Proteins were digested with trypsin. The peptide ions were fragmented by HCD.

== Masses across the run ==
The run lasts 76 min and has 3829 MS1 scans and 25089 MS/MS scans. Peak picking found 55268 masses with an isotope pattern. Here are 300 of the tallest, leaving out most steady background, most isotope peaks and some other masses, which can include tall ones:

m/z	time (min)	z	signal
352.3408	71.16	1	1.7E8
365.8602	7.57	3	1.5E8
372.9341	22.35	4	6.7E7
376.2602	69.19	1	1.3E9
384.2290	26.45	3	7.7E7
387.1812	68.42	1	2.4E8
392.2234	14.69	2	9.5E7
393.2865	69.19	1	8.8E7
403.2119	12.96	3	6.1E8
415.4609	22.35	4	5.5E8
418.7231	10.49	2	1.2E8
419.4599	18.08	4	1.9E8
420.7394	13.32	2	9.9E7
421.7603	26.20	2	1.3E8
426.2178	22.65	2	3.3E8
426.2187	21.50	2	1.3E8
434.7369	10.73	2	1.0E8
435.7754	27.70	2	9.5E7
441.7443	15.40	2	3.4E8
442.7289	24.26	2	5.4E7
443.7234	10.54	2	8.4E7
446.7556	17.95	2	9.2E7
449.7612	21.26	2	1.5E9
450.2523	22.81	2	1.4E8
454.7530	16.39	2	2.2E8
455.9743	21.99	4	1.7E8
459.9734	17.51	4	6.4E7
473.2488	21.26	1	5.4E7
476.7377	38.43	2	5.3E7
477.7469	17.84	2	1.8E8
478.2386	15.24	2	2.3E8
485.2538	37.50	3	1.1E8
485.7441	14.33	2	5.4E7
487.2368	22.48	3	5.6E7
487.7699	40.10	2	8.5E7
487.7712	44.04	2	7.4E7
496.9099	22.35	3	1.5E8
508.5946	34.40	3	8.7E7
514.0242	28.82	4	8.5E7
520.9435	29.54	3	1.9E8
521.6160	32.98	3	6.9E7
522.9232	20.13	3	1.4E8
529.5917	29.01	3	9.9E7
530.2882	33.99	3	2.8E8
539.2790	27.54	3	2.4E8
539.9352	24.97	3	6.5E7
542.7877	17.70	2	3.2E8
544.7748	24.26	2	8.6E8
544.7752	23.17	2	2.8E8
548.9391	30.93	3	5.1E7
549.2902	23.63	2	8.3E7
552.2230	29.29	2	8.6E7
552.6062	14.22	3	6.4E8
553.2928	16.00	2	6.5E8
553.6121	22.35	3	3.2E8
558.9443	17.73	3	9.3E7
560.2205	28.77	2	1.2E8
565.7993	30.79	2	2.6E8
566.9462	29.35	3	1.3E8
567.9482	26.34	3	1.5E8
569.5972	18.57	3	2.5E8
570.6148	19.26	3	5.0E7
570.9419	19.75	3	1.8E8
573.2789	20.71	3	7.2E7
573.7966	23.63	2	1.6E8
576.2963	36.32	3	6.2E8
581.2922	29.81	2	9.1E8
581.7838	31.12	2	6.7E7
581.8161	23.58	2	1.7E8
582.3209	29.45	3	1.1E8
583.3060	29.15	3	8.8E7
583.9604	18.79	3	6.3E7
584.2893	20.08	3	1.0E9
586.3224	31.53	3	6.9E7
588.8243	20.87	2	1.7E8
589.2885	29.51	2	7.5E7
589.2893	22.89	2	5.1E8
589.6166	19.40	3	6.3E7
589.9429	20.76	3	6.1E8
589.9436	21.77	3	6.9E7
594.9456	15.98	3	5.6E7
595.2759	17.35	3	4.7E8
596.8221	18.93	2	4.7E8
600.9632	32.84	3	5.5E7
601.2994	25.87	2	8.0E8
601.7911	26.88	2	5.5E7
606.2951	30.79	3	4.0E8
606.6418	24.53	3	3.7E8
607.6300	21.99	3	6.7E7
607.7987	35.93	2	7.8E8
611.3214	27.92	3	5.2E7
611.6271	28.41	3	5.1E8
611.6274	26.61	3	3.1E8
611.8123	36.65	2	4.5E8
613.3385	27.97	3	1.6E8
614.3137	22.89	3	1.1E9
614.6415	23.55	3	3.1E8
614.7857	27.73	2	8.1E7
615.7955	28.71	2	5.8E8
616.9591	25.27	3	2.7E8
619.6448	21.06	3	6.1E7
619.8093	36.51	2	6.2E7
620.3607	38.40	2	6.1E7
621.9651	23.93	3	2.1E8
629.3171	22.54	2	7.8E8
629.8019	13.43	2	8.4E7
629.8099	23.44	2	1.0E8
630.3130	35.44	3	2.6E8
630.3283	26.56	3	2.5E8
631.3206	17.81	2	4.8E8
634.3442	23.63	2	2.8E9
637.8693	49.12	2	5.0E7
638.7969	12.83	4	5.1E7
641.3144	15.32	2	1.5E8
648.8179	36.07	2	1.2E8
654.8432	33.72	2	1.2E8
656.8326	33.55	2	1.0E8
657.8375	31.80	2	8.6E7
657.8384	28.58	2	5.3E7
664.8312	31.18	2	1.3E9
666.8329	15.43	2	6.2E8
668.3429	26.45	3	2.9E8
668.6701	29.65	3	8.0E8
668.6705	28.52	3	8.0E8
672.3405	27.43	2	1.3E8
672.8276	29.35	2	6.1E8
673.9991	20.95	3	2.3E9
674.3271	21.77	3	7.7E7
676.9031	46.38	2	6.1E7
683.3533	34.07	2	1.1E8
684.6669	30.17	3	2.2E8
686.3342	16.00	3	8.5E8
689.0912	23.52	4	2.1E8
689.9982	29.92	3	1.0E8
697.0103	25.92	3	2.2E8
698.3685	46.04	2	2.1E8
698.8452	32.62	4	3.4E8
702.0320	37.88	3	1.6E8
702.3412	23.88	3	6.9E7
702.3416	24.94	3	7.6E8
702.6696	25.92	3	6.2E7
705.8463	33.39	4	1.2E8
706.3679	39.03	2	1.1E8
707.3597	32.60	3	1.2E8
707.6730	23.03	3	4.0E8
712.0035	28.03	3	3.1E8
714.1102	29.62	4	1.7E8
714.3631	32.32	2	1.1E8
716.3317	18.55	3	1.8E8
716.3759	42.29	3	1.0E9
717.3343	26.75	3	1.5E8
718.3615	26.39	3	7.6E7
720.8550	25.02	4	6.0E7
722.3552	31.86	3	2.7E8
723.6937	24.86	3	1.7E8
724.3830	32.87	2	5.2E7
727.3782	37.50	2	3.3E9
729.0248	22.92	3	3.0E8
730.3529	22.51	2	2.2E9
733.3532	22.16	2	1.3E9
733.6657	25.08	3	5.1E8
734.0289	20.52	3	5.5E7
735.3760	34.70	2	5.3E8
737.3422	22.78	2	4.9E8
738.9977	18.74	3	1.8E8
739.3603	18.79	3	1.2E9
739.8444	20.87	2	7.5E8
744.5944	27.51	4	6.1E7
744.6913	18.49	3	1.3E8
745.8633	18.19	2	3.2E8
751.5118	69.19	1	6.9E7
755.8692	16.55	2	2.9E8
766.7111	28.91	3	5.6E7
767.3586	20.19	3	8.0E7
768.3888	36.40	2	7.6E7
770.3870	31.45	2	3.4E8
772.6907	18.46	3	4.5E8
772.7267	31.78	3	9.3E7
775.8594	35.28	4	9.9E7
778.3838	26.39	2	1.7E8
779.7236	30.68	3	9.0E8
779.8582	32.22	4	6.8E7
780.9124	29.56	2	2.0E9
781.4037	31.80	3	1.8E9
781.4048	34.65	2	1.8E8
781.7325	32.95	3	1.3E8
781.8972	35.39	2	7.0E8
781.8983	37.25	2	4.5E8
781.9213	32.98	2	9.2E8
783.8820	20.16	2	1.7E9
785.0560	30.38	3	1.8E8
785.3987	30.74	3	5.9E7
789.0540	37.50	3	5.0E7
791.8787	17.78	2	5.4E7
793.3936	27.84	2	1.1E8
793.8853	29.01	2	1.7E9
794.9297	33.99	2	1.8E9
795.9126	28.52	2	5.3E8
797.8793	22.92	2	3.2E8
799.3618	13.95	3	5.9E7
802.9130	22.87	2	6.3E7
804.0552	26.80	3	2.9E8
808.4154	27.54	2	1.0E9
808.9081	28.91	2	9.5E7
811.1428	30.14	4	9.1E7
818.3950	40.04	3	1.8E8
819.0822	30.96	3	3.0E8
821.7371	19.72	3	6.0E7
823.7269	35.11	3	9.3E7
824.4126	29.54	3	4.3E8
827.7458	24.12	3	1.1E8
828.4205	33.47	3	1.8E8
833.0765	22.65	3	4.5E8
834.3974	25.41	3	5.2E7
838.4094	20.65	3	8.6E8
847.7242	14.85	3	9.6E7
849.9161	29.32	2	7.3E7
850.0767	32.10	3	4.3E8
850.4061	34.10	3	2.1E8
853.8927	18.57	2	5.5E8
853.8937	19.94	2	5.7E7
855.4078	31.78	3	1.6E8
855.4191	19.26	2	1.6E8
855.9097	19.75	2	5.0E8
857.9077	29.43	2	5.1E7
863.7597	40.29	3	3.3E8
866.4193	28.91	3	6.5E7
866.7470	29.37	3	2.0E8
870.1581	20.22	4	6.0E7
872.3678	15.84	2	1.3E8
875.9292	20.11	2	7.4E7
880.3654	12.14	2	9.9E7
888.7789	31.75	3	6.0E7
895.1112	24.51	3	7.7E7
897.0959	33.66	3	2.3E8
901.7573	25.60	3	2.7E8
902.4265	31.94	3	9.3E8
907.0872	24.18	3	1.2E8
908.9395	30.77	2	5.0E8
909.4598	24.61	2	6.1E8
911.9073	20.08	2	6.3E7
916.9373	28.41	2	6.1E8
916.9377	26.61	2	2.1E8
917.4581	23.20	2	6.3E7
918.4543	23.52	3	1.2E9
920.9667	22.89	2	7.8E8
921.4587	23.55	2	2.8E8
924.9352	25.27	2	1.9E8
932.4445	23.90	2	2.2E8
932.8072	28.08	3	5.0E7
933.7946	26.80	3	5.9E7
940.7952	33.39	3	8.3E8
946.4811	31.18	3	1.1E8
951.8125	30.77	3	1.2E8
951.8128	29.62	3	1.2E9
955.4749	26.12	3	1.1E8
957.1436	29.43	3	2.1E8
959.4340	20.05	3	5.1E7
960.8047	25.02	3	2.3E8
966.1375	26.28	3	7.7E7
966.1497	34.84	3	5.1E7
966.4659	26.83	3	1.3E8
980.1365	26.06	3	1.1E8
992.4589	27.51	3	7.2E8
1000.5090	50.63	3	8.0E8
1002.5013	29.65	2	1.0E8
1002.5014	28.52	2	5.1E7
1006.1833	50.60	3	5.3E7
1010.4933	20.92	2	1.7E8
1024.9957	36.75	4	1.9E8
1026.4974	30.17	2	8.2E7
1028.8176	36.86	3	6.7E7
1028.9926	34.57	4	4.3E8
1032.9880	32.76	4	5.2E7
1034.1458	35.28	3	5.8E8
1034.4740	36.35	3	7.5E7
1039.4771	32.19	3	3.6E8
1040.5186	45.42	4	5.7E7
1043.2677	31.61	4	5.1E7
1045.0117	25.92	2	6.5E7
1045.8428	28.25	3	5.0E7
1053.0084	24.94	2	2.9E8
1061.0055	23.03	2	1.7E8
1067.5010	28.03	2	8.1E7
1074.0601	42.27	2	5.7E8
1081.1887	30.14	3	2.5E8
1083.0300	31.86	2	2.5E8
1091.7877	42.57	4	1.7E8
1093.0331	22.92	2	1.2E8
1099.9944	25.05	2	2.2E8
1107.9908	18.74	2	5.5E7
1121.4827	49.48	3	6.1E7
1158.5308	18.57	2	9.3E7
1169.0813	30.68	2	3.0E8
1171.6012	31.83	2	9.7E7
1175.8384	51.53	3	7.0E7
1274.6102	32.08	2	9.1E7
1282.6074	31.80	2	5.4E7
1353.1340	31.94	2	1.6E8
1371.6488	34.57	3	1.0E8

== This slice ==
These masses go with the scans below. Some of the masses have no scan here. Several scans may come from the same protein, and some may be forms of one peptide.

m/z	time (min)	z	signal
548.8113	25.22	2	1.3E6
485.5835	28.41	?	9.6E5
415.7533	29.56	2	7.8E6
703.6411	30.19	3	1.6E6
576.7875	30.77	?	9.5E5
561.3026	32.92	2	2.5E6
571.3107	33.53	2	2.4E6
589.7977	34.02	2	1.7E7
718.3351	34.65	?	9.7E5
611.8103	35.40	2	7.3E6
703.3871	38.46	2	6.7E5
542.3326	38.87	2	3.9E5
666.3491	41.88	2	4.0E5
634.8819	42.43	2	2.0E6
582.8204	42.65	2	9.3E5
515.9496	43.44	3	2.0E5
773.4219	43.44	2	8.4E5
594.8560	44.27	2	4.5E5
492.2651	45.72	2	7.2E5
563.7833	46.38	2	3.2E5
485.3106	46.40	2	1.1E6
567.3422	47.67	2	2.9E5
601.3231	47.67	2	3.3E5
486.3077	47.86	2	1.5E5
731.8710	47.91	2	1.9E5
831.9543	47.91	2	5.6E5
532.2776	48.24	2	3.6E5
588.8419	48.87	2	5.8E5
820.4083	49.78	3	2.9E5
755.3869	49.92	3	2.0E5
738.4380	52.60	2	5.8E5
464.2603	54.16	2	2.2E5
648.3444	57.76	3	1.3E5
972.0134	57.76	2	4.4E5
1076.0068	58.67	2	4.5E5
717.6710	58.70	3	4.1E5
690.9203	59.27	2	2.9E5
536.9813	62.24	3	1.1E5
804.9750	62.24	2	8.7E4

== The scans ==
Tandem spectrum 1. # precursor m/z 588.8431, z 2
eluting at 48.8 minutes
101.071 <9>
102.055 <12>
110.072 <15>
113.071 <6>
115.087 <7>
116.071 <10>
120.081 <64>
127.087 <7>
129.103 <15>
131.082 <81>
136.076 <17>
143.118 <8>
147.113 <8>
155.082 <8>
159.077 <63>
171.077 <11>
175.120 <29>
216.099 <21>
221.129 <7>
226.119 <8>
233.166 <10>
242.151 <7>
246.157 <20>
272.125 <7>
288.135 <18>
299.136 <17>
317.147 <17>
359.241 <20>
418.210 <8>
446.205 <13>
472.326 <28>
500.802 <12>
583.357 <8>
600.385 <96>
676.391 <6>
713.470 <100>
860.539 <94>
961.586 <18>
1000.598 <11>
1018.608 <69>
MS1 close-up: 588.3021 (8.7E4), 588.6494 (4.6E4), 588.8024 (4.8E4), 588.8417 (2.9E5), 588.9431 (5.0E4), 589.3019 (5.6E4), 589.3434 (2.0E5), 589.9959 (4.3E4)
Proposed peptides:
* SAGTFIQILAR (99%)
Ions assigned: imm(Q) 101.071, imm(F) 120.081, a2 131.082, b2 159.077, y1 175.120, b3 216.099, IQ internal 242.151, y2 246.157, b4-H2O 299.136, b4 317.147, y3 359.241, b5-H2O 446.205, y4 472.326, y9-H2O++ 500.802, y5-NH3 583.357, y5 600.385, y6 713.470, y7 860.539, y8 961.586, y9-H2O 1000.598, y9 1018.608

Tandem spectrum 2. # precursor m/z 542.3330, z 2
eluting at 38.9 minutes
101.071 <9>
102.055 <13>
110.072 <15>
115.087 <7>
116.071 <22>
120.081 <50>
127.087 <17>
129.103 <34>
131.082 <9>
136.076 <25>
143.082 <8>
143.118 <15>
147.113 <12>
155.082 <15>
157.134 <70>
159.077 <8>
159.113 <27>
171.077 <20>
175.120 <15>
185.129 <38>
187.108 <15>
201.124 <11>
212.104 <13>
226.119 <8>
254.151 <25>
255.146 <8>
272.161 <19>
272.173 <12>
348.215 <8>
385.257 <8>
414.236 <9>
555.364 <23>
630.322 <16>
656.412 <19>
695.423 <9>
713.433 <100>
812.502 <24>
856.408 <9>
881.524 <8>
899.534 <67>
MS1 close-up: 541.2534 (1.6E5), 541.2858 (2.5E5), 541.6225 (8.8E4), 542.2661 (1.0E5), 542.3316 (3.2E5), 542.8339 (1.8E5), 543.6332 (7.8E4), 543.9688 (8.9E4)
Proposed peptides:
* ALSVGTGILPR (99%)
Ions assigned: GT-CO internal 131.082, a2 157.134, GT internal 159.077, SV-CO internal 159.113, y1 175.120, b2 185.129, SV internal 187.108, LS internal 201.124, b3-H2O 254.151, y2-NH3 255.146, b3 272.161, y2 272.173, y7-H2O++ 348.215, y3 385.257, y5 555.364, y6 656.412, y7-H2O 695.423, y7 713.433, y9-H2O 881.524, y9 899.534

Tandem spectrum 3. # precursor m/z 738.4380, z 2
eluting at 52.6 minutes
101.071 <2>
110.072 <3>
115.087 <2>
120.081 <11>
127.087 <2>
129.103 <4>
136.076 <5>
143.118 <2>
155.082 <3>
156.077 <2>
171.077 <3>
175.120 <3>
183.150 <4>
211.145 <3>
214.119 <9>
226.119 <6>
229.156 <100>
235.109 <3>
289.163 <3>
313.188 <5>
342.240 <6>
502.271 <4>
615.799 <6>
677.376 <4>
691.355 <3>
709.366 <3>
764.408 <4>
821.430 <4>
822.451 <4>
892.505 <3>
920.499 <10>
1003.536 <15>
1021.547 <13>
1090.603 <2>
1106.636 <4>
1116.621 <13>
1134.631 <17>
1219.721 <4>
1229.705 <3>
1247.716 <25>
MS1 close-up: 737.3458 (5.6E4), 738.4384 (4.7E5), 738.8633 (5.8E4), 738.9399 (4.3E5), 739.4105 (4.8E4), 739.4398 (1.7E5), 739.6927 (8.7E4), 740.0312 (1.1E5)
Proposed peptides:
* VNVIGGHSGVTILPL (99%)
Ions assigned: imm(H) 110.072, y2-H2O 211.145, b2 214.119, y2 229.156, b3 313.188, y3 342.240, b11-H2O++ 502.271, b7 677.376, b8 764.408, b9 821.430, a10 892.505, b10 920.499, b11-H2O 1003.536, b11 1021.547, a12 1106.636, b12-H2O 1116.621, b12 1134.631, a13 1219.721, b13-H2O 1229.705, b13 1247.716

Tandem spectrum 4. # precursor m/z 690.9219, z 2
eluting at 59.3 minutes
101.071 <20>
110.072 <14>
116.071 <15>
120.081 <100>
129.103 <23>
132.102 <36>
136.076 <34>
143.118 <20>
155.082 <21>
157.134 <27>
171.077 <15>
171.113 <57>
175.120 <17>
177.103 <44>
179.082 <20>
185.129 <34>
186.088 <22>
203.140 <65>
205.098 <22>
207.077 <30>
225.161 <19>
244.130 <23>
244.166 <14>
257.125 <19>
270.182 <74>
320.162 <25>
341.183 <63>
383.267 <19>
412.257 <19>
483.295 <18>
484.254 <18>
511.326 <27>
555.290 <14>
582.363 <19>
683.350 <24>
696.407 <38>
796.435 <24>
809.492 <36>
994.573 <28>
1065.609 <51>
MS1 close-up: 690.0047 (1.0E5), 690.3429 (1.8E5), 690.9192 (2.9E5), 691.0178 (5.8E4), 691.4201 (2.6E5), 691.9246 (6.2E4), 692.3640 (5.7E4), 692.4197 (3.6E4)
Proposed peptides:
* VAVLGAAGGIGQALAL (90%)
Ions assigned: imm(Q) 101.071, y1 132.102, a2 143.118, b2 171.113, y2-H2O 185.129, AGG internal 186.088, y2 203.140, GQA internal 257.125, b3 270.182, b4 383.267, b6 511.326, b7 582.363, b9 696.407, b10 809.492, b12 994.573, b13 1065.609

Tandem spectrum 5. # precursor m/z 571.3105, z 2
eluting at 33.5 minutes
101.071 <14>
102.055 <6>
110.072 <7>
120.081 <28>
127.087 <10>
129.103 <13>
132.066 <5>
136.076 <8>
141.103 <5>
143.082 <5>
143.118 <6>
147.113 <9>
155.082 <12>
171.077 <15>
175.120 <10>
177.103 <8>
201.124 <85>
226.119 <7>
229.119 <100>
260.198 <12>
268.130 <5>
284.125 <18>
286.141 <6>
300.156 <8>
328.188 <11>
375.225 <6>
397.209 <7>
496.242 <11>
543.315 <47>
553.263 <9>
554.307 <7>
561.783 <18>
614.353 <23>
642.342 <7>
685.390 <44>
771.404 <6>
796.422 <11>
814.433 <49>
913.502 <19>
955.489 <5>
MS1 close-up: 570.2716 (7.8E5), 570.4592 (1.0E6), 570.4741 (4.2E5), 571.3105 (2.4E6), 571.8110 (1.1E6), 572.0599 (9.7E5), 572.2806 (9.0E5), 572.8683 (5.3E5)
Proposed peptides:
* DLVEAAPAN[Deamidated]LK (98%)
Ions assigned: imm(E) 102.055, y1-H2O 129.103, AA internal 143.082, y1 147.113, a2 201.124, b2 229.119, y2 260.198, PAN[Deamidated] internal 284.125, VEA internal 300.156, b3 328.188, y3 375.225, PAN[Deamidated]L internal 397.209, y5 543.315, y6 614.353, y7 685.390, y8-H2O 796.422, y8 814.433, y9 913.502

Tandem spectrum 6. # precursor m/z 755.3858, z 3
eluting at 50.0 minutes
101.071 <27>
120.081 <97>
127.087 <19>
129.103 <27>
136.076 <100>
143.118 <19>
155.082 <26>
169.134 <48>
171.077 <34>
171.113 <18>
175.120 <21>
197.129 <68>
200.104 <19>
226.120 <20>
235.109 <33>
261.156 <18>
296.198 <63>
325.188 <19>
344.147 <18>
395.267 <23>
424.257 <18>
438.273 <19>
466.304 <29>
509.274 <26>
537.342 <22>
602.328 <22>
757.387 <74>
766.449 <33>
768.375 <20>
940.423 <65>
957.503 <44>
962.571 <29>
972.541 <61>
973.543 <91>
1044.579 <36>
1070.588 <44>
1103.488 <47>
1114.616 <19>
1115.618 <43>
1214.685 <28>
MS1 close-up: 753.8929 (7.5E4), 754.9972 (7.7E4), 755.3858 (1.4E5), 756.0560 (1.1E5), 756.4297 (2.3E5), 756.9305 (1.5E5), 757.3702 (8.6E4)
Proposed peptides:
* IGIAGPVTGPVAQYGDMQFTGGK (90%)
Ions assigned: imm(Q) 101.071, imm(F) 120.081, y1-H2O 129.103, imm(Y) 136.076, a2 143.118, b2 171.113, AGP internal 226.120, y3 261.156, AGPV internal 325.188, y5 509.274, b9 766.449, y7 768.375, y9 940.423, b11 962.571, y10 1103.488

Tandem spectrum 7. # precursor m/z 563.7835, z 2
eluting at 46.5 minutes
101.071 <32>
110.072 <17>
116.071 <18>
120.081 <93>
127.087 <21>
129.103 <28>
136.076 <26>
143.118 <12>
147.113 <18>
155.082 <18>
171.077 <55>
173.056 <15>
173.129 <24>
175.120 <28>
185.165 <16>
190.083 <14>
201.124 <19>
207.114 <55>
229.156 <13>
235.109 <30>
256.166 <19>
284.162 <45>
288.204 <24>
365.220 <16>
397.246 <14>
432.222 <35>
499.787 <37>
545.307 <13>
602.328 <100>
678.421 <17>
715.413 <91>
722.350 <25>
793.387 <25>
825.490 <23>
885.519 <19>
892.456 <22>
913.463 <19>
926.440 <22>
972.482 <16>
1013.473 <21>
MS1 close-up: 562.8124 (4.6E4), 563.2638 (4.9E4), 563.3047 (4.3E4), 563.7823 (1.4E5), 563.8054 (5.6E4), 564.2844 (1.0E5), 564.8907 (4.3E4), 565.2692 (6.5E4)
Proposed peptides:
* LSGFGN[Deamidated]FDLR (45%)
* ISGFGN[Deamidated]FDLR (45%)
Ions assigned (best match): imm(F) 120.081, a2 173.129, y1 175.120, b2 201.124, y2 288.204, y6 722.350, y8 926.440, y9 1013.473

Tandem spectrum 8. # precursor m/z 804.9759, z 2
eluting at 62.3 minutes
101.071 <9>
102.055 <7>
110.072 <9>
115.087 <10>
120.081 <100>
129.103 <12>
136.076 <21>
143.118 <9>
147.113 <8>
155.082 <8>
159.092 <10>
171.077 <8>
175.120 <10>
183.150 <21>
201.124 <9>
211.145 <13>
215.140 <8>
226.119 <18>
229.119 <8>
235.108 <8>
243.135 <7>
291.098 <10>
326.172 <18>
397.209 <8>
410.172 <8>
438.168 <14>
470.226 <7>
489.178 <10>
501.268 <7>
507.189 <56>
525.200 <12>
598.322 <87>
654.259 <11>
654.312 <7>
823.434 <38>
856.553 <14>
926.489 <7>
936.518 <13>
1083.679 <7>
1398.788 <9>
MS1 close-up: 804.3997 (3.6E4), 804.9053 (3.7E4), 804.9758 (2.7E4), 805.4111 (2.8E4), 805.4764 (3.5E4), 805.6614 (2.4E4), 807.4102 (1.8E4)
Proposed peptides:
* PLDAEQVAALVELIK (90%)
Ions assigned: imm(Q) 101.071, imm(E) 102.055, y1-H2O 129.103, y1 147.113, a2 183.150, b2 211.145, b3 326.172, b4 397.209, b6 654.312, y8 856.553, y10 1083.679, y13 1398.788

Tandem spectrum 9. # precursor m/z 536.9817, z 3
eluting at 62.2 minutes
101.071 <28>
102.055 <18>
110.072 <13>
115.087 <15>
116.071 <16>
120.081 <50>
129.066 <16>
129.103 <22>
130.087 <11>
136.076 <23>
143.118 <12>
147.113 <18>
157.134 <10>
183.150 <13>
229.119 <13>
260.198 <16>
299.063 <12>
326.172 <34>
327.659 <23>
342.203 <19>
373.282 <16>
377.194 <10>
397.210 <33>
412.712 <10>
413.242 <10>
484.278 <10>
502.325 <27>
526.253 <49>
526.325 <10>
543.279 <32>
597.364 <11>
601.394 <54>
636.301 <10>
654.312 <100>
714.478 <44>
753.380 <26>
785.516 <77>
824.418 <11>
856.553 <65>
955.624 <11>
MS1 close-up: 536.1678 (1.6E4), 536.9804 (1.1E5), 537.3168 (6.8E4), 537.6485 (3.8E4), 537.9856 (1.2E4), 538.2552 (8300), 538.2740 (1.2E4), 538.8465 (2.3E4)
The same neutral mass as scan 8, in a different charge state and at about the same time. Recurring here: scan 8's b3, b4, b6, y1 and y8.
Proposed peptides:
* PLDAEQVAALVELIK (99%)
Ions assigned: imm(Q) 101.071, imm(E) 102.055, y1-H2O 129.103, y1-NH3 130.087, y1 147.113, a2 183.150, LD internal 229.119, y2 260.198, b3 326.172, LVE internal 342.203, y3 373.282, b4 397.210, ALVE internal 413.242, y4 502.325, b5 526.253, y5 601.394, b6-H2O 636.301, b6 654.312, y6 714.478, b7 753.380, y7 785.516, b8 824.418, y8 856.553, y9 955.624

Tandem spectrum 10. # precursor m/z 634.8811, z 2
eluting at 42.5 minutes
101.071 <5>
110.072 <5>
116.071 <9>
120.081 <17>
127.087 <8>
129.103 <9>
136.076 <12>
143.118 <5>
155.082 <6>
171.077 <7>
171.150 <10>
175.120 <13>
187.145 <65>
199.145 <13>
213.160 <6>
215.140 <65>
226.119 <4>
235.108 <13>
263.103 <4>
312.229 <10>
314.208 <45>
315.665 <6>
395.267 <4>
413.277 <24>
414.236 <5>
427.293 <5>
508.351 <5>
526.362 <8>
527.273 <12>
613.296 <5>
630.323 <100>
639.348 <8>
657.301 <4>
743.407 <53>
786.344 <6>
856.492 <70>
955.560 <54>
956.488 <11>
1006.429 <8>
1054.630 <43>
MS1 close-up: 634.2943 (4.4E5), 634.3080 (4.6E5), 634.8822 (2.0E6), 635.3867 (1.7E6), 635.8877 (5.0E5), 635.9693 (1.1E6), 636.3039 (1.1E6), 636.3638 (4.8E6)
Proposed peptides:
* TIVVILPSAAER (99%)
Ions assigned: VV-CO internal 171.150, y1 175.120, a2 187.145, VV internal 199.145, IV internal 213.160, b2 215.140, IVV internal 312.229, b3 314.208, y6++ 315.665, b4-H2O 395.267, b4 413.277, b5-H2O 508.351, b5 526.362, y6-NH3 613.296, y6 630.323, y7 743.407, y8 856.492, y9 955.560, y10 1054.630

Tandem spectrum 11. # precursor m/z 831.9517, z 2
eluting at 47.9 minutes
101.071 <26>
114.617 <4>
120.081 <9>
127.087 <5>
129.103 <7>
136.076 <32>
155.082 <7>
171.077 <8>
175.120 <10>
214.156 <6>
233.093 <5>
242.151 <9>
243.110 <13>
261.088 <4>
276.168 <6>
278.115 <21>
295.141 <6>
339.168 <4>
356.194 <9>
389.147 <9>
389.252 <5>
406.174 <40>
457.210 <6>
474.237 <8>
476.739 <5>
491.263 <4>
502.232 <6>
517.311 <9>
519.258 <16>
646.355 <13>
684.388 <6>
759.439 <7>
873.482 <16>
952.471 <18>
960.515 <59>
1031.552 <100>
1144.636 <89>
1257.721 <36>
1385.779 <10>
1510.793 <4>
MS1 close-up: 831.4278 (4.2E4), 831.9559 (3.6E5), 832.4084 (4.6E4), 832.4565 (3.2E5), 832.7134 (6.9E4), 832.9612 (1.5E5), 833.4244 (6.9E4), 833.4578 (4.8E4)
Proposed peptides:
* YNQLLASNIEQLTR (99%)
Ions assigned: imm(Q) 101.071, imm(Y) 136.076, y1 175.120, QL-CO internal 214.156, QL internal 242.151, NQ internal 243.110, b2-NH3 261.088, y2 276.168, b2 278.115, NQL internal 356.194, b3-NH3 389.147, y3 389.252, b3 406.174, a4 491.263, b4-NH3 502.232, y4 517.311, b4 519.258, y5 646.355, y12-H2O++ 684.388, y6 759.439, y7 873.482, y8 960.515, y9 1031.552, y10 1144.636, y11 1257.721, y12 1385.779

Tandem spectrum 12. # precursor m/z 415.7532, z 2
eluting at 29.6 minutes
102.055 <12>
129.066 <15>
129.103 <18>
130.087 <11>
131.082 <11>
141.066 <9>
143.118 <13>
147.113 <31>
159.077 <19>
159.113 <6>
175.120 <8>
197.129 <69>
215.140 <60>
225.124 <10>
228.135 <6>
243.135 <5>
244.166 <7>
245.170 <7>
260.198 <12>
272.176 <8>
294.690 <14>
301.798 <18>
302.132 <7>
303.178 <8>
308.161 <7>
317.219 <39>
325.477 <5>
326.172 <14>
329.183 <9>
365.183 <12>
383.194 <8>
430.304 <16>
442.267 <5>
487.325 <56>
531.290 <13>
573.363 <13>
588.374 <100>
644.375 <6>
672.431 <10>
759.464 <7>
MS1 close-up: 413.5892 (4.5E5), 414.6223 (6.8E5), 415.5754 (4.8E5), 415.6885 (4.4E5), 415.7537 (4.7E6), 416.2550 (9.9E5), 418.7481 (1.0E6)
Proposed peptides:
* ASVAEILK (90%)
Ions assigned: imm(E) 102.055, y1-H2O 129.103, y1-NH3 130.087, a2 131.082, b2-H2O 141.066, y1 147.113, b2 159.077, y2 260.198, b4 329.183, y5 573.363, y6 672.431, y7 759.464

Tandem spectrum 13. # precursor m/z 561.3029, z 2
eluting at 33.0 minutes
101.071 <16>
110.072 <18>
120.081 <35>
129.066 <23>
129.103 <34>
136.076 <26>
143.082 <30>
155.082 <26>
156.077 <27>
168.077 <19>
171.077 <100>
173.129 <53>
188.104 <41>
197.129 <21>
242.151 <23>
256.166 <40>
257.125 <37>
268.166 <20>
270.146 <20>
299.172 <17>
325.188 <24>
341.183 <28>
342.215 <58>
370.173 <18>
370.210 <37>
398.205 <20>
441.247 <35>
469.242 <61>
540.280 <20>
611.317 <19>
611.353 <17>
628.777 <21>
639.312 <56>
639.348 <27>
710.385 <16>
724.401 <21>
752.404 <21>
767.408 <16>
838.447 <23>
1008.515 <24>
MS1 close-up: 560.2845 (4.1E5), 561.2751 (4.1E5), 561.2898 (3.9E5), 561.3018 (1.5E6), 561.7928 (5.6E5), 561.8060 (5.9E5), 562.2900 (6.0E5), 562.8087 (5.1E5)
Proposed peptides:
* ATPAQAQAVHK (45%)
Ions assigned: imm(Q) 101.071, imm(H) 110.072, y1-H2O 129.103, b2-H2O 155.082, a3 242.151, b3 270.146, b4 341.183, a5 441.247, b5 469.242, b6 540.280, b9 838.447

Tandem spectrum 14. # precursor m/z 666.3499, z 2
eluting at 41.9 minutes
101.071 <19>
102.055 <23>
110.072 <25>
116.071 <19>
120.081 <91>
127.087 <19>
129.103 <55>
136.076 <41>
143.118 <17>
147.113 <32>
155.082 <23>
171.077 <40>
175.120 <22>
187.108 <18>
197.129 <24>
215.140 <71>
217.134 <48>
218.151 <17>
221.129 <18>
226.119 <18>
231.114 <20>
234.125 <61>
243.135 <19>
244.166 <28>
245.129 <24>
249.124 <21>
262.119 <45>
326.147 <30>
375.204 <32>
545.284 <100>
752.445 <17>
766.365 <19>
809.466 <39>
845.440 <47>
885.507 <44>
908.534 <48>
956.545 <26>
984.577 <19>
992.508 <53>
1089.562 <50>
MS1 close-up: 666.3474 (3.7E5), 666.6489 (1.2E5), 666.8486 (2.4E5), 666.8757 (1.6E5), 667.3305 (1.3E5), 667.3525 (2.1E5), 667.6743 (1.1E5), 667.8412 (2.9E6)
Proposed peptides:
* ELPFEQLQEAK (99%)
Ions assigned: imm(Q) 101.071, a1 102.055, imm(F) 120.081, y1-H2O 129.103, y1 147.113, a2 215.140, y2 218.151, b2 243.135, y9++ 545.284, y7 845.440, y8 992.508, y9 1089.562

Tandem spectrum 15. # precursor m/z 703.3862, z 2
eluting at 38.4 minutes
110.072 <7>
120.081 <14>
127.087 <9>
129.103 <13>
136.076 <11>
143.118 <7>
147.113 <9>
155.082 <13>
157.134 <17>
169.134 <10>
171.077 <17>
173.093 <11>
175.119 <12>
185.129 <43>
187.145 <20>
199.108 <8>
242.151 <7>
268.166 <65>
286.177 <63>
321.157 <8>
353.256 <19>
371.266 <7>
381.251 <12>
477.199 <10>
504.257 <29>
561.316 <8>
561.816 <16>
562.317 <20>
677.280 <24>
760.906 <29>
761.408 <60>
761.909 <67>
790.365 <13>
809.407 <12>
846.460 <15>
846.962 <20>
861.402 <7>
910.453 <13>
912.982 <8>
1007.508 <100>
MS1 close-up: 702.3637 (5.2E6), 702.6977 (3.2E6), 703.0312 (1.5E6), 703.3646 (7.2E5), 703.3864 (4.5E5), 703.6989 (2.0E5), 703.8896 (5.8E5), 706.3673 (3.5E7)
Proposed peptides:
* LATLPTYDEAIAK (99%)
Ions assigned: y1-H2O 129.103, imm(Y) 136.076, y1 147.113, AT-H2O internal 155.082, a2 157.134, AT internal 173.093, b2 185.129, PT internal 199.108, b3-H2O 268.166, b3 286.177, b4-H2O 381.251, PTYD internal 477.199, y9++ 504.257, PTYDEA internal 677.280, y7 809.407, y8 910.453, y9 1007.508

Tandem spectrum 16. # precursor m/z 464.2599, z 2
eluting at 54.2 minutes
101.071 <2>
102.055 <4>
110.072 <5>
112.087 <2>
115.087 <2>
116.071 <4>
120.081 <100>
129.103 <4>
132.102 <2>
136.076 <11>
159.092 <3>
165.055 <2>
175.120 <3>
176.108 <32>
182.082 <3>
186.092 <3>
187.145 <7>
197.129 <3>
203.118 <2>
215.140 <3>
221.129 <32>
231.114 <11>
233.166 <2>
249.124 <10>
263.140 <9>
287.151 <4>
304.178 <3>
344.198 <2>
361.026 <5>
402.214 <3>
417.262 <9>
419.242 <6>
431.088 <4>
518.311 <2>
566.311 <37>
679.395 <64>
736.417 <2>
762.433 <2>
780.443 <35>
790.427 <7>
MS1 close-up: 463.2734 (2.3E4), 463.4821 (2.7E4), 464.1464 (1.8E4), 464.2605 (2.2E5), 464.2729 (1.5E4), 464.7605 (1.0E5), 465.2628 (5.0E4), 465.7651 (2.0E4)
Proposed peptides:
* FTLFRPF (99%)
Ions assigned: imm(R-NH3) 112.087, imm(F) 120.081, TL-CO internal 187.145, TL-H2O internal 197.129, TL internal 215.140, a2 221.129, b2-H2O 231.114, b2 249.124, y2 263.140, FR internal 304.178, b3-H2O 344.198, y3-NH3 402.214, LFR internal 417.262, y3 419.242, TLFR internal 518.311, y4 566.311, y5 679.395, b6 762.433, y6 780.443

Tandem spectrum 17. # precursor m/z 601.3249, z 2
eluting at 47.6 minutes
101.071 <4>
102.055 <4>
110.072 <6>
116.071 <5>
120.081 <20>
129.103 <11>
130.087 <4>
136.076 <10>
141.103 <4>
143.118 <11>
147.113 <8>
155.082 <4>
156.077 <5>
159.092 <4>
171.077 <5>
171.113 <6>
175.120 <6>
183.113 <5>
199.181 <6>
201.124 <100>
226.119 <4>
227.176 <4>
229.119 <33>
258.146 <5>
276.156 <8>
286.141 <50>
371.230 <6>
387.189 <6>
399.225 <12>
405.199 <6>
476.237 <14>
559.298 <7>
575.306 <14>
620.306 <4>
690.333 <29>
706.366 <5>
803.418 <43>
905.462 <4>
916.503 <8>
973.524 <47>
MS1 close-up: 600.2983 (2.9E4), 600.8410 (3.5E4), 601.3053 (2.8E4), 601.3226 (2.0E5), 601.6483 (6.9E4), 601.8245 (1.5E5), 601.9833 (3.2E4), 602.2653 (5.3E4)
Proposed peptides:
* DLGLLDVAEEK (99%)
Ions assigned: imm(E) 102.055, y1-H2O 129.103, y1-NH3 130.087, LG-CO internal 143.118, y1 147.113, LG internal 171.113, LL-CO internal 199.181, a2 201.124, LL internal 227.176, b2 229.119, a3 258.146, y2 276.156, b3 286.141, a4 371.230, y3-H2O 387.189, b4 399.225, y3 405.199, y4 476.237, y5 575.306, y6 690.333, y7 803.418, y8 916.503, y9 973.524

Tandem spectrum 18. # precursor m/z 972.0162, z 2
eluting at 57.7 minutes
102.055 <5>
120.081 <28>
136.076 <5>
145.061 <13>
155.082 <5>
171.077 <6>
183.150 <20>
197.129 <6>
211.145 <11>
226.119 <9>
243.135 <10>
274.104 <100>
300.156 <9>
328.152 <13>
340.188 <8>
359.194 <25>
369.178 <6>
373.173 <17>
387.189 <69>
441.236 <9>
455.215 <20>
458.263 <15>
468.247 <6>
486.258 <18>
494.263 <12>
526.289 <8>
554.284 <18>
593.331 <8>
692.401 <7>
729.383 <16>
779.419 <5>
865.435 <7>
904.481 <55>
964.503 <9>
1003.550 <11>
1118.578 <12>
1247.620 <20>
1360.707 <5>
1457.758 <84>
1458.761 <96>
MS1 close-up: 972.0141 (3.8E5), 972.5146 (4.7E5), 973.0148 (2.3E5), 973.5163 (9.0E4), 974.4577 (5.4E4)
Proposed peptides:
* SGEIVPIEDVPDVVFAEK (90%)
Ions assigned: imm(E) 102.055, imm(F) 120.081, b2 145.061, PI-CO internal 183.150, VP internal 197.129, PI internal 211.145, EI internal 243.135, b3 274.104, GEI internal 300.156, PIE internal 340.188, a4 359.194, b4-H2O 369.178, b4 387.189, PIED internal 455.215, a5 458.263, b5-H2O 468.247, b5 486.258, y4 494.263, PIEDV internal 554.284, y5 593.331, y6 692.401, y13++ 729.383, y8 904.481, y9 1003.550, y10 1118.578, y11 1247.620, y12 1360.707, y13 1457.758, y13 13C 1458.761

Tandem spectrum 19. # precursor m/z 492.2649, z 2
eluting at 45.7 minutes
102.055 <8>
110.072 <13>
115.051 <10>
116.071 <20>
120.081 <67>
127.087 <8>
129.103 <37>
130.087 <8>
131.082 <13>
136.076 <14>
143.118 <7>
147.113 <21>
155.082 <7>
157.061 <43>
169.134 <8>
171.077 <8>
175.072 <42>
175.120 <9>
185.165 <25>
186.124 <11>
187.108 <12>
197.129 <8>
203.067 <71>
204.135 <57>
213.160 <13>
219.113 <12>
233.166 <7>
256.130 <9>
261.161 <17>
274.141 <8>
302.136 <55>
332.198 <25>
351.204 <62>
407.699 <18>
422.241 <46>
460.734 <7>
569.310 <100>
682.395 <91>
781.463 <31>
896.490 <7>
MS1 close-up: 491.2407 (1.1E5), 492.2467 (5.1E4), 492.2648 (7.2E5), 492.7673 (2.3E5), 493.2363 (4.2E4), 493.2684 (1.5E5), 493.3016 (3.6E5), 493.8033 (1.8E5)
Proposed peptides:
* SDVLFAFGK (99%)
Ions assigned: imm(F) 120.081, y1-H2O 129.103, y1-NH3 130.087, y1 147.113, a2 175.072, VL-CO internal 185.165, y2-H2O 186.124, y2-NH3 187.108, b2 203.067, y2 204.135, VL internal 213.160, FA internal 219.113, LF-CO internal 233.166, LF internal 261.161, a3 274.141, b3 302.136, LFA internal 332.198, y3 351.204, y4 422.241, y5 569.310, y6 682.395, y7 781.463, y8 896.490

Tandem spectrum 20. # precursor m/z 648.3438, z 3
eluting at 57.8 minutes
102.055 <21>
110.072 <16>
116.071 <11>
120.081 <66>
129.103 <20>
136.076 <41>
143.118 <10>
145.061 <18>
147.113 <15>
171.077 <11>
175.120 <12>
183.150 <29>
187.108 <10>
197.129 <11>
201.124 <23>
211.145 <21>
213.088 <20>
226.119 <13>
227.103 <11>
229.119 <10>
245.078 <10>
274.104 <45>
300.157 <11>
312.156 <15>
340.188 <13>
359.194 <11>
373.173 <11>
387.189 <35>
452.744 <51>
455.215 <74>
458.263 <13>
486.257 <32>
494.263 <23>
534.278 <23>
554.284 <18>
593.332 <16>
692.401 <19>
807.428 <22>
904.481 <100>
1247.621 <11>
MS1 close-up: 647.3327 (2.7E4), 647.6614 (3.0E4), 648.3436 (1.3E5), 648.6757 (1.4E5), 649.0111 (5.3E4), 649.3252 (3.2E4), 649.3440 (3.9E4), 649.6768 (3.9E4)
The same neutral mass as scan 18, at another charge and at about the same time. Recurring here: scan 18's b3, b4, b5, y4, y5, y6, y8 and y11.
Proposed peptides:
* SGEIVPIEDVPDVVFAEK (99%)
Ions assigned: imm(E) 102.055, imm(F) 120.081, y1-H2O 129.103, b2 145.061, y1 147.113, PI-CO internal 183.150, VP internal 197.129, PI internal 211.145, PD internal 213.088, ED internal 245.078, b3 274.104, GEI internal 300.157, DVP internal 312.156, PIE internal 340.188, a4 359.194, b4 387.189, y8++ 452.744, PIED internal 455.215, a5 458.263, b5 486.257, y4 494.263, PIEDV internal 554.284, y5 593.332, y6 692.401, y7 807.428, y8 904.481, y11 1247.621

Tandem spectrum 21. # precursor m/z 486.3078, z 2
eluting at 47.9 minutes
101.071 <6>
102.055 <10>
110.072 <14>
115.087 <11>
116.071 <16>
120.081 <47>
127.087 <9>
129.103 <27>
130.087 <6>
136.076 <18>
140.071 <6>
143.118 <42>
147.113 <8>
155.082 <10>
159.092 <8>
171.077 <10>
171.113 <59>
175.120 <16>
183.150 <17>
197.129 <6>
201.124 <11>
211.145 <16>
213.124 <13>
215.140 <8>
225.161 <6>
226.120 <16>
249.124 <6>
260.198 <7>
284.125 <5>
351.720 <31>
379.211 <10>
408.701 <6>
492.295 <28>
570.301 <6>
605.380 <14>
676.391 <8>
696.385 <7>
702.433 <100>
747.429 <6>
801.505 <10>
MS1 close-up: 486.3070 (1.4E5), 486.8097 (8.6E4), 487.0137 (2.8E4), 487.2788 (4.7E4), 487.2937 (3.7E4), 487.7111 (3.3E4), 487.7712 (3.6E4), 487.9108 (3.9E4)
Proposed peptides:
* VAVPLIFGR (99%)
Ions assigned: imm(F) 120.081, a2 143.118, b2 171.113, y1 175.120, PL-CO internal 183.150, VP internal 197.129, PL internal 211.145, y6++ 351.720, y3 379.211, y4 492.295, y5 605.380, y6 702.433, y7 801.505

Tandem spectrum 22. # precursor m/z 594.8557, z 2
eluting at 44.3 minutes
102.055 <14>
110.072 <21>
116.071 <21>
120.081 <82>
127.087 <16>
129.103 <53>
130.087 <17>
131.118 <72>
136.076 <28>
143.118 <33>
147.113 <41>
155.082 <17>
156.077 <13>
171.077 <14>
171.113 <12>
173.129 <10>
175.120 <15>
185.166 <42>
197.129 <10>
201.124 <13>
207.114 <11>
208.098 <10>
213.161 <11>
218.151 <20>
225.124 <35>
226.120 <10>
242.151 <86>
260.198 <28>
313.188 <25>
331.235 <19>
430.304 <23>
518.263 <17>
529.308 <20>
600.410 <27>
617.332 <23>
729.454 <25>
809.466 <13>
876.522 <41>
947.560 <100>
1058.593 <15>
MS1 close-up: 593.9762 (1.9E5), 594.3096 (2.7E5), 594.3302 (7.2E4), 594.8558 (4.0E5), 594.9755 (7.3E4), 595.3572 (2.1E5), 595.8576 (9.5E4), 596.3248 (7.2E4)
Proposed peptides:
* LQAFEGIVIAK (99%)
Ions assigned: imm(E) 102.055, imm(F) 120.081, y1-H2O 129.103, y1-NH3 130.087, GI-CO internal 143.118, y1 147.113, GI internal 171.113, IV-CO internal 185.166, y2-NH3 201.124, IV internal 213.161, y2 218.151, b2-NH3 225.124, b2 242.151, b3 313.188, y3 331.235, y4 430.304, y10-H2O++ 529.308, y6 600.410, y7 729.454, y8 876.522, y9 947.560, y10-NH3 1058.593

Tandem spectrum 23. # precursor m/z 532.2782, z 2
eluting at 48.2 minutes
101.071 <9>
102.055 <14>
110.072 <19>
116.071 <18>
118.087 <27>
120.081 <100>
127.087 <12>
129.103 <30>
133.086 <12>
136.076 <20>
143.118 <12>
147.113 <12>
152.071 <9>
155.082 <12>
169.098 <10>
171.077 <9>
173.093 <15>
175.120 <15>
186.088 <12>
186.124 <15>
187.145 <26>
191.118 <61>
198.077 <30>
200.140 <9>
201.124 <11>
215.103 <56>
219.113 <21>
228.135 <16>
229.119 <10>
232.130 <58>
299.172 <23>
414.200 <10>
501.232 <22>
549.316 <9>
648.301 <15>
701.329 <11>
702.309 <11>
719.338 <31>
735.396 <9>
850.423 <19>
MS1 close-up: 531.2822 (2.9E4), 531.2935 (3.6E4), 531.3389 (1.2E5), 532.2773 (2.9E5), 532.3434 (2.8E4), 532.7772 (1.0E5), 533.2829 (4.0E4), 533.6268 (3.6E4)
Proposed peptides:
* AFSDLNAINV (99%)
Ions assigned: y1 118.087, imm(F) 120.081, NA internal 186.088, a2 191.118, LN-CO internal 200.140, DL-CO internal 201.124, y2-NH3 215.103, b2 219.113, LN internal 228.135, DL internal 229.119, y2 232.130, LNA internal 299.172, DLNA internal 414.200, b6 648.301, b7-H2O 701.329, b7-NH3 702.309, b7 719.338

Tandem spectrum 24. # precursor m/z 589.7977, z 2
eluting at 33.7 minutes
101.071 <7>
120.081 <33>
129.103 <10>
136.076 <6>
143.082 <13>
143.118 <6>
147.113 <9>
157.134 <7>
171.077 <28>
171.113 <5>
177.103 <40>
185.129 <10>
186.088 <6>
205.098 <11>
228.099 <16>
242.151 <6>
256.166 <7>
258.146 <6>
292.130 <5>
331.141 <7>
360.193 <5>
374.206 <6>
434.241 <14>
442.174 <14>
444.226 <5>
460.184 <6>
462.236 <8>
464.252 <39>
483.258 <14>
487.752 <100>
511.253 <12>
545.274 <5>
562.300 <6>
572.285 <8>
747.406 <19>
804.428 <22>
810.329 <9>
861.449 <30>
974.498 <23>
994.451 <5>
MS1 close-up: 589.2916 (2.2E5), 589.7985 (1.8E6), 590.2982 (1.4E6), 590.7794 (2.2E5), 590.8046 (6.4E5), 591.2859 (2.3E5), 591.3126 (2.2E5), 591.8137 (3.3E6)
Proposed peptides:
* LAALFDGDGDGK (40%)
* LGM[Oxidation]NLMNELK (25%)
Ions assigned (best match): imm(F) 120.081, y1-H2O 129.103, y1 147.113, a2 157.134, b2 185.129, b3 256.166, y8 810.329, y10 994.451

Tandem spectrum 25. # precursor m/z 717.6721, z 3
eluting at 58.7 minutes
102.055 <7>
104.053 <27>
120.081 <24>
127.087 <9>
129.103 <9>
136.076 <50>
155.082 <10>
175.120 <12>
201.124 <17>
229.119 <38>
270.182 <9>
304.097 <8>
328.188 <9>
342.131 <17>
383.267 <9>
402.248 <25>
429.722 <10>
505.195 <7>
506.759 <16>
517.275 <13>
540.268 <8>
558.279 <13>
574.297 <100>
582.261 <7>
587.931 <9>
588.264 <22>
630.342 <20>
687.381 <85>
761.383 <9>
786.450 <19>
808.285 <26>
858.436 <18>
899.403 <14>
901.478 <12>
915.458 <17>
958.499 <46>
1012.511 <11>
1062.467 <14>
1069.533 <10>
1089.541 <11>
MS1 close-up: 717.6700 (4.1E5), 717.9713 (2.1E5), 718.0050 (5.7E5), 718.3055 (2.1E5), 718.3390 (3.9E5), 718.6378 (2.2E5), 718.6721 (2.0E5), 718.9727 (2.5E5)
Proposed peptides:
* VEVETPEDYMGDVIGDLNR (99%)
Ions assigned: imm(E) 102.055, imm(M) 104.053, imm(Y) 136.076, y1 175.120, a2 201.124, b2 229.119, VIG internal 270.182, MGD internal 304.097, b3 328.188, PED internal 342.131, y3 402.248, PEDY internal 505.195, y4 517.275, b5-H2O 540.268, b5 558.279, y5 574.297, y6 687.381, y7 786.450, b8 899.403, y8 901.478, y9 958.499, b9 1062.467, y10 1089.541

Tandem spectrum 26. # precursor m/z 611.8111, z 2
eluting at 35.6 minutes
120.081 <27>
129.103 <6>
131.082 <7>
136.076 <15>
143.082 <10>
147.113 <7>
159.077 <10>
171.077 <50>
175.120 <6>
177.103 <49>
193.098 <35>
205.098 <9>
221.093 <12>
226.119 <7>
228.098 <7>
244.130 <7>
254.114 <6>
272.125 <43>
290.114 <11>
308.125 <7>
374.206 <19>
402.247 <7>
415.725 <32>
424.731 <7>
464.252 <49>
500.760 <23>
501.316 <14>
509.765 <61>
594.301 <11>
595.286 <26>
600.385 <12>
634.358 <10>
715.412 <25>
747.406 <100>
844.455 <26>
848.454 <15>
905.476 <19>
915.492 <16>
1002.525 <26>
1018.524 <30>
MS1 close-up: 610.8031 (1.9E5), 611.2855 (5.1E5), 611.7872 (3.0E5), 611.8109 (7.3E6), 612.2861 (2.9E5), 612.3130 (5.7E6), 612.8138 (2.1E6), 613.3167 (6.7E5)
Proposed peptides:
* GYSAEDVVNLR (99%)
Ions assigned: imm(Y) 136.076, y1 175.120, a2 193.098, b2 221.093, b3-H2O 290.114, b3 308.125, y3 402.247, y4 501.316, y5 600.385, y6 715.412, y7 844.455, y8 915.492, y9 1002.525

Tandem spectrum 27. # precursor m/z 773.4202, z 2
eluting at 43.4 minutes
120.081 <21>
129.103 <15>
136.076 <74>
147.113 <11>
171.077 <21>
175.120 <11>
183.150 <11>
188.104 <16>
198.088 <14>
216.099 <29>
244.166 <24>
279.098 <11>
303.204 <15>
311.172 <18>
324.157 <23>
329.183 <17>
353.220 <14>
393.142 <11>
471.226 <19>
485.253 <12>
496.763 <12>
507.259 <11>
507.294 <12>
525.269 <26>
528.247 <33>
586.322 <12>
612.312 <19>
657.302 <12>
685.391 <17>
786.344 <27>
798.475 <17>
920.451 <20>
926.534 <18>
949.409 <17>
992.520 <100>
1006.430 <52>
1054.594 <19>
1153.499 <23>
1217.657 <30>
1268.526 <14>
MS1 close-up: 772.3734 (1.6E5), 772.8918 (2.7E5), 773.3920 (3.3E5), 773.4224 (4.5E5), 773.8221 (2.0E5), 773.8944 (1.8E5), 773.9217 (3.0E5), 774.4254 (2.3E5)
Proposed peptides:
* NTLYQQIVDVQPK (99%)
Ions assigned: y1-H2O 129.103, imm(Y) 136.076, y1 147.113, a2 188.104, b2-H2O 198.088, b2 216.099, y2 244.166, b3-H2O 311.172, b3 329.183, y5 586.322, y6 685.391, y7 798.475, y8 926.534, y9 1054.594, y10 1217.657

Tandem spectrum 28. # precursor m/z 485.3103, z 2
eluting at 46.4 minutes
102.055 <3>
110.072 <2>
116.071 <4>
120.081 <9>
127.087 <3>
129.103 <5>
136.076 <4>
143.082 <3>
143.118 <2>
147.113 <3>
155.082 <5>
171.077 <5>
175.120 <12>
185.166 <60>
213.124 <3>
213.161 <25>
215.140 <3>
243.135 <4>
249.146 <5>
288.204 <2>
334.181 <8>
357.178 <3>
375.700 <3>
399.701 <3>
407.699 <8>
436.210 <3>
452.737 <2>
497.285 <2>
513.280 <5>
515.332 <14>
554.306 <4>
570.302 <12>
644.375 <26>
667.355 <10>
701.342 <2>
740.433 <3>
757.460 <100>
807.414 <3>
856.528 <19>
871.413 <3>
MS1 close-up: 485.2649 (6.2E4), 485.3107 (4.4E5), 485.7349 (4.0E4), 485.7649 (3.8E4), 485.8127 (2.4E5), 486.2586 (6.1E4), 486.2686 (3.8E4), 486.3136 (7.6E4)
Proposed peptides:
* IVLIENLR (75%)
Ions assigned: imm(E) 102.055, y1 175.120, a2 185.166, b2 213.161, IE-CO internal 215.140, IE internal 243.135, y2 288.204, IEN internal 357.178, y4-H2O 513.280, y5 644.375, y6-NH3 740.433, y6 757.460, y7 856.528

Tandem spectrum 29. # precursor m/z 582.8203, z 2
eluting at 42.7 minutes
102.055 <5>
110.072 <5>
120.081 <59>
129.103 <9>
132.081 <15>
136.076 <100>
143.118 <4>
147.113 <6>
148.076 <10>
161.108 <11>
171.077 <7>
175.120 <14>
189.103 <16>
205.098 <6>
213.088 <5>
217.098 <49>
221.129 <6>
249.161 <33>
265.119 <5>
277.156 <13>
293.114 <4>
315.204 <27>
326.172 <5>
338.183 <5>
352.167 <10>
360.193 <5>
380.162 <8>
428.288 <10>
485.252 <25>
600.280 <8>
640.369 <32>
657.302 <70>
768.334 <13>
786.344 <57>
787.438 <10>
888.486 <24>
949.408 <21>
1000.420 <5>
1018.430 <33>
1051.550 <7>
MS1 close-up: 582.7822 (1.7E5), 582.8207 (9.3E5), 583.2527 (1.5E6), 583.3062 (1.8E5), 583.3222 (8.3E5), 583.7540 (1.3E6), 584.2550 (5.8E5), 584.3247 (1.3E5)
Proposed peptides:
* IYTFPDLPAK (99%)
Ions assigned: imm(F) 120.081, y1-H2O 129.103, imm(Y) 136.076, y1 147.113, PD internal 213.088, a2 249.161, YT internal 265.119, b2 277.156, y3 315.204, PDL internal 326.172, b3-H2O 360.193, y4 428.288, y6 640.369, y7 787.438, y8 888.486, y9 1051.550

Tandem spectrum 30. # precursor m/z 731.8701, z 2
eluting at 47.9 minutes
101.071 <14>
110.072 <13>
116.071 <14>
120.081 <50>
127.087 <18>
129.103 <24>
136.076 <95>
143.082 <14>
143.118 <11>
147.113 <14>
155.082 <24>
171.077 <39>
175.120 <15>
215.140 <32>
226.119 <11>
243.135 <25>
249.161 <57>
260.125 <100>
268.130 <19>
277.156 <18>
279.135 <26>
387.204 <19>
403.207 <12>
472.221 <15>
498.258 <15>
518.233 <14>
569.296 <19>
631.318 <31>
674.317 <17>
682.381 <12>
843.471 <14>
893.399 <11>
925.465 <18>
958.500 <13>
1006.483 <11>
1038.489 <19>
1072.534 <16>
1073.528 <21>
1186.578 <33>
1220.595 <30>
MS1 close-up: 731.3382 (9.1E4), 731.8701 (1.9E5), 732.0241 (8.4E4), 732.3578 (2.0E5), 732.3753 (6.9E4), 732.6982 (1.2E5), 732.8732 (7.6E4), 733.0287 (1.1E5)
Proposed peptides:
* YLNFNEIASYTK (99%)
Ions assigned: imm(F) 120.081, y1-H2O 129.103, imm(Y) 136.076, y1 147.113, a2 249.161, b2 277.156, y4 498.258, y5 569.296, y6 682.381, y8 925.465, y9 1072.534, y10 1186.578

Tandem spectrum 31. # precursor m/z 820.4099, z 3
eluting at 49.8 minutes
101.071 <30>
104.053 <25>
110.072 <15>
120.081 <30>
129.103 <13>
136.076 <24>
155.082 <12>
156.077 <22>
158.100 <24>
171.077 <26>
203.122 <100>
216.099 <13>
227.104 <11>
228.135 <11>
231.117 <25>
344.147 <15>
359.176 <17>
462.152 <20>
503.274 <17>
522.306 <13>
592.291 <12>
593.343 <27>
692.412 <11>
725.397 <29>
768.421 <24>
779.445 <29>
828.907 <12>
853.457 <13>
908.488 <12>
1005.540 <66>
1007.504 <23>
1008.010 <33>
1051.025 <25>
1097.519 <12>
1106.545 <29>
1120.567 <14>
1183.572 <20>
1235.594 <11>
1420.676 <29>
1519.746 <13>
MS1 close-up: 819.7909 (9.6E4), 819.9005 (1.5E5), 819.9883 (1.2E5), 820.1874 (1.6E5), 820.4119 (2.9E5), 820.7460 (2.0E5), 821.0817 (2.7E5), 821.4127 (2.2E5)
Proposed peptides: no reliable match

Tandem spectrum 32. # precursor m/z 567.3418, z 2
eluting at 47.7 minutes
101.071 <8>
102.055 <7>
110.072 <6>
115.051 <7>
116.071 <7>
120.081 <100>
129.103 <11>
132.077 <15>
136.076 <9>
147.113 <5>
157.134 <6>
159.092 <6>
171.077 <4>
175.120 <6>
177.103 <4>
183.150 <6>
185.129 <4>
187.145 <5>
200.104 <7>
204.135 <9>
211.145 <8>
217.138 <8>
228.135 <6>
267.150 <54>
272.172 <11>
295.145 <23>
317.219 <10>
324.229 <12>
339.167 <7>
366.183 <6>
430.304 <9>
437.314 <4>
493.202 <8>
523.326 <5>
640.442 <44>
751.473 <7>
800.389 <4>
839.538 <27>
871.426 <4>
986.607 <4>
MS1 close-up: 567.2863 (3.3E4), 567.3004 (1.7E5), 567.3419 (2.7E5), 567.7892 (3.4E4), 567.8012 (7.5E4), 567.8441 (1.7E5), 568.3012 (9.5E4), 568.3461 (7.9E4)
Proposed peptides:
* FFAQPILLGK (99%)
Ions assigned: imm(Q) 101.071, imm(F) 120.081, y1-H2O 129.103, y1 147.113, PI-CO internal 183.150, AQ internal 200.104, y2 204.135, PI internal 211.145, a2 267.150, b2 295.145, y3 317.219, PIL internal 324.229, b3 366.183, y4 430.304, PILL internal 437.314, y6 640.442, y7-NH3 751.473, y8 839.538, y9 986.607

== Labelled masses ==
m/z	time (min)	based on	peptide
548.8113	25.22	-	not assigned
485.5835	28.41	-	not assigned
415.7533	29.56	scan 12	ASVAEILK
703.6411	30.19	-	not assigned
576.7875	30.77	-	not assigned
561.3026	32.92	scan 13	ATPAQAQAVHK (only a guess)
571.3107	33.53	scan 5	DLVEAAPAN[Deamidated]LK
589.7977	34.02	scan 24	LAALFDGDGDGK (only a guess)
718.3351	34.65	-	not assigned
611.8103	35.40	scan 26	GYSAEDVVNLR
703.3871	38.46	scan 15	LATLPTYDEAIAK
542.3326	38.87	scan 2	ALSVGTGILPR
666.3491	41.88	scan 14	ELPFEQLQEAK
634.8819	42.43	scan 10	TIVVILPSAAER
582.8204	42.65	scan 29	IYTFPDLPAK
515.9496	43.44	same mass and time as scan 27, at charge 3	NTLYQQIVDVQPK
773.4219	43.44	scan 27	NTLYQQIVDVQPK
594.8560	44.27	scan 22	LQAFEGIVIAK
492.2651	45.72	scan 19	SDVLFAFGK
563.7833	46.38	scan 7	LSGFGN[Deamidated]FDLR (I or L uncertain)
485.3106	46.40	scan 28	IVLIENLR (uncertain)
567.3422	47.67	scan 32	FFAQPILLGK
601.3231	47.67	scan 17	DLGLLDVAEEK
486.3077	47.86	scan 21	VAVPLIFGR
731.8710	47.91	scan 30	YLNFNEIASYTK
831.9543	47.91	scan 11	YNQLLASNIEQLTR
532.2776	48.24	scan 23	AFSDLNAINV
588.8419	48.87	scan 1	SAGTFIQILAR
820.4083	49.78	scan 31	not assigned
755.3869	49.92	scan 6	IGIAGPVTGPVAQYGDMQFTGGK
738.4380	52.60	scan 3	VNVIGGHSGVTILPL
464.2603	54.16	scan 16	FTLFRPF
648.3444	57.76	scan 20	SGEIVPIEDVPDVVFAEK
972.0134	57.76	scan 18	SGEIVPIEDVPDVVFAEK
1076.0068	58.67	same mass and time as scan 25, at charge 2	VEVETPEDYMGDVIGDLNR
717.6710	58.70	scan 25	VEVETPEDYMGDVIGDLNR
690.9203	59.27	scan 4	VAVLGAAGGIGQALAL
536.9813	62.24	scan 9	PLDAEQVAALVELIK
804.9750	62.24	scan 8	PLDAEQVAALVELIK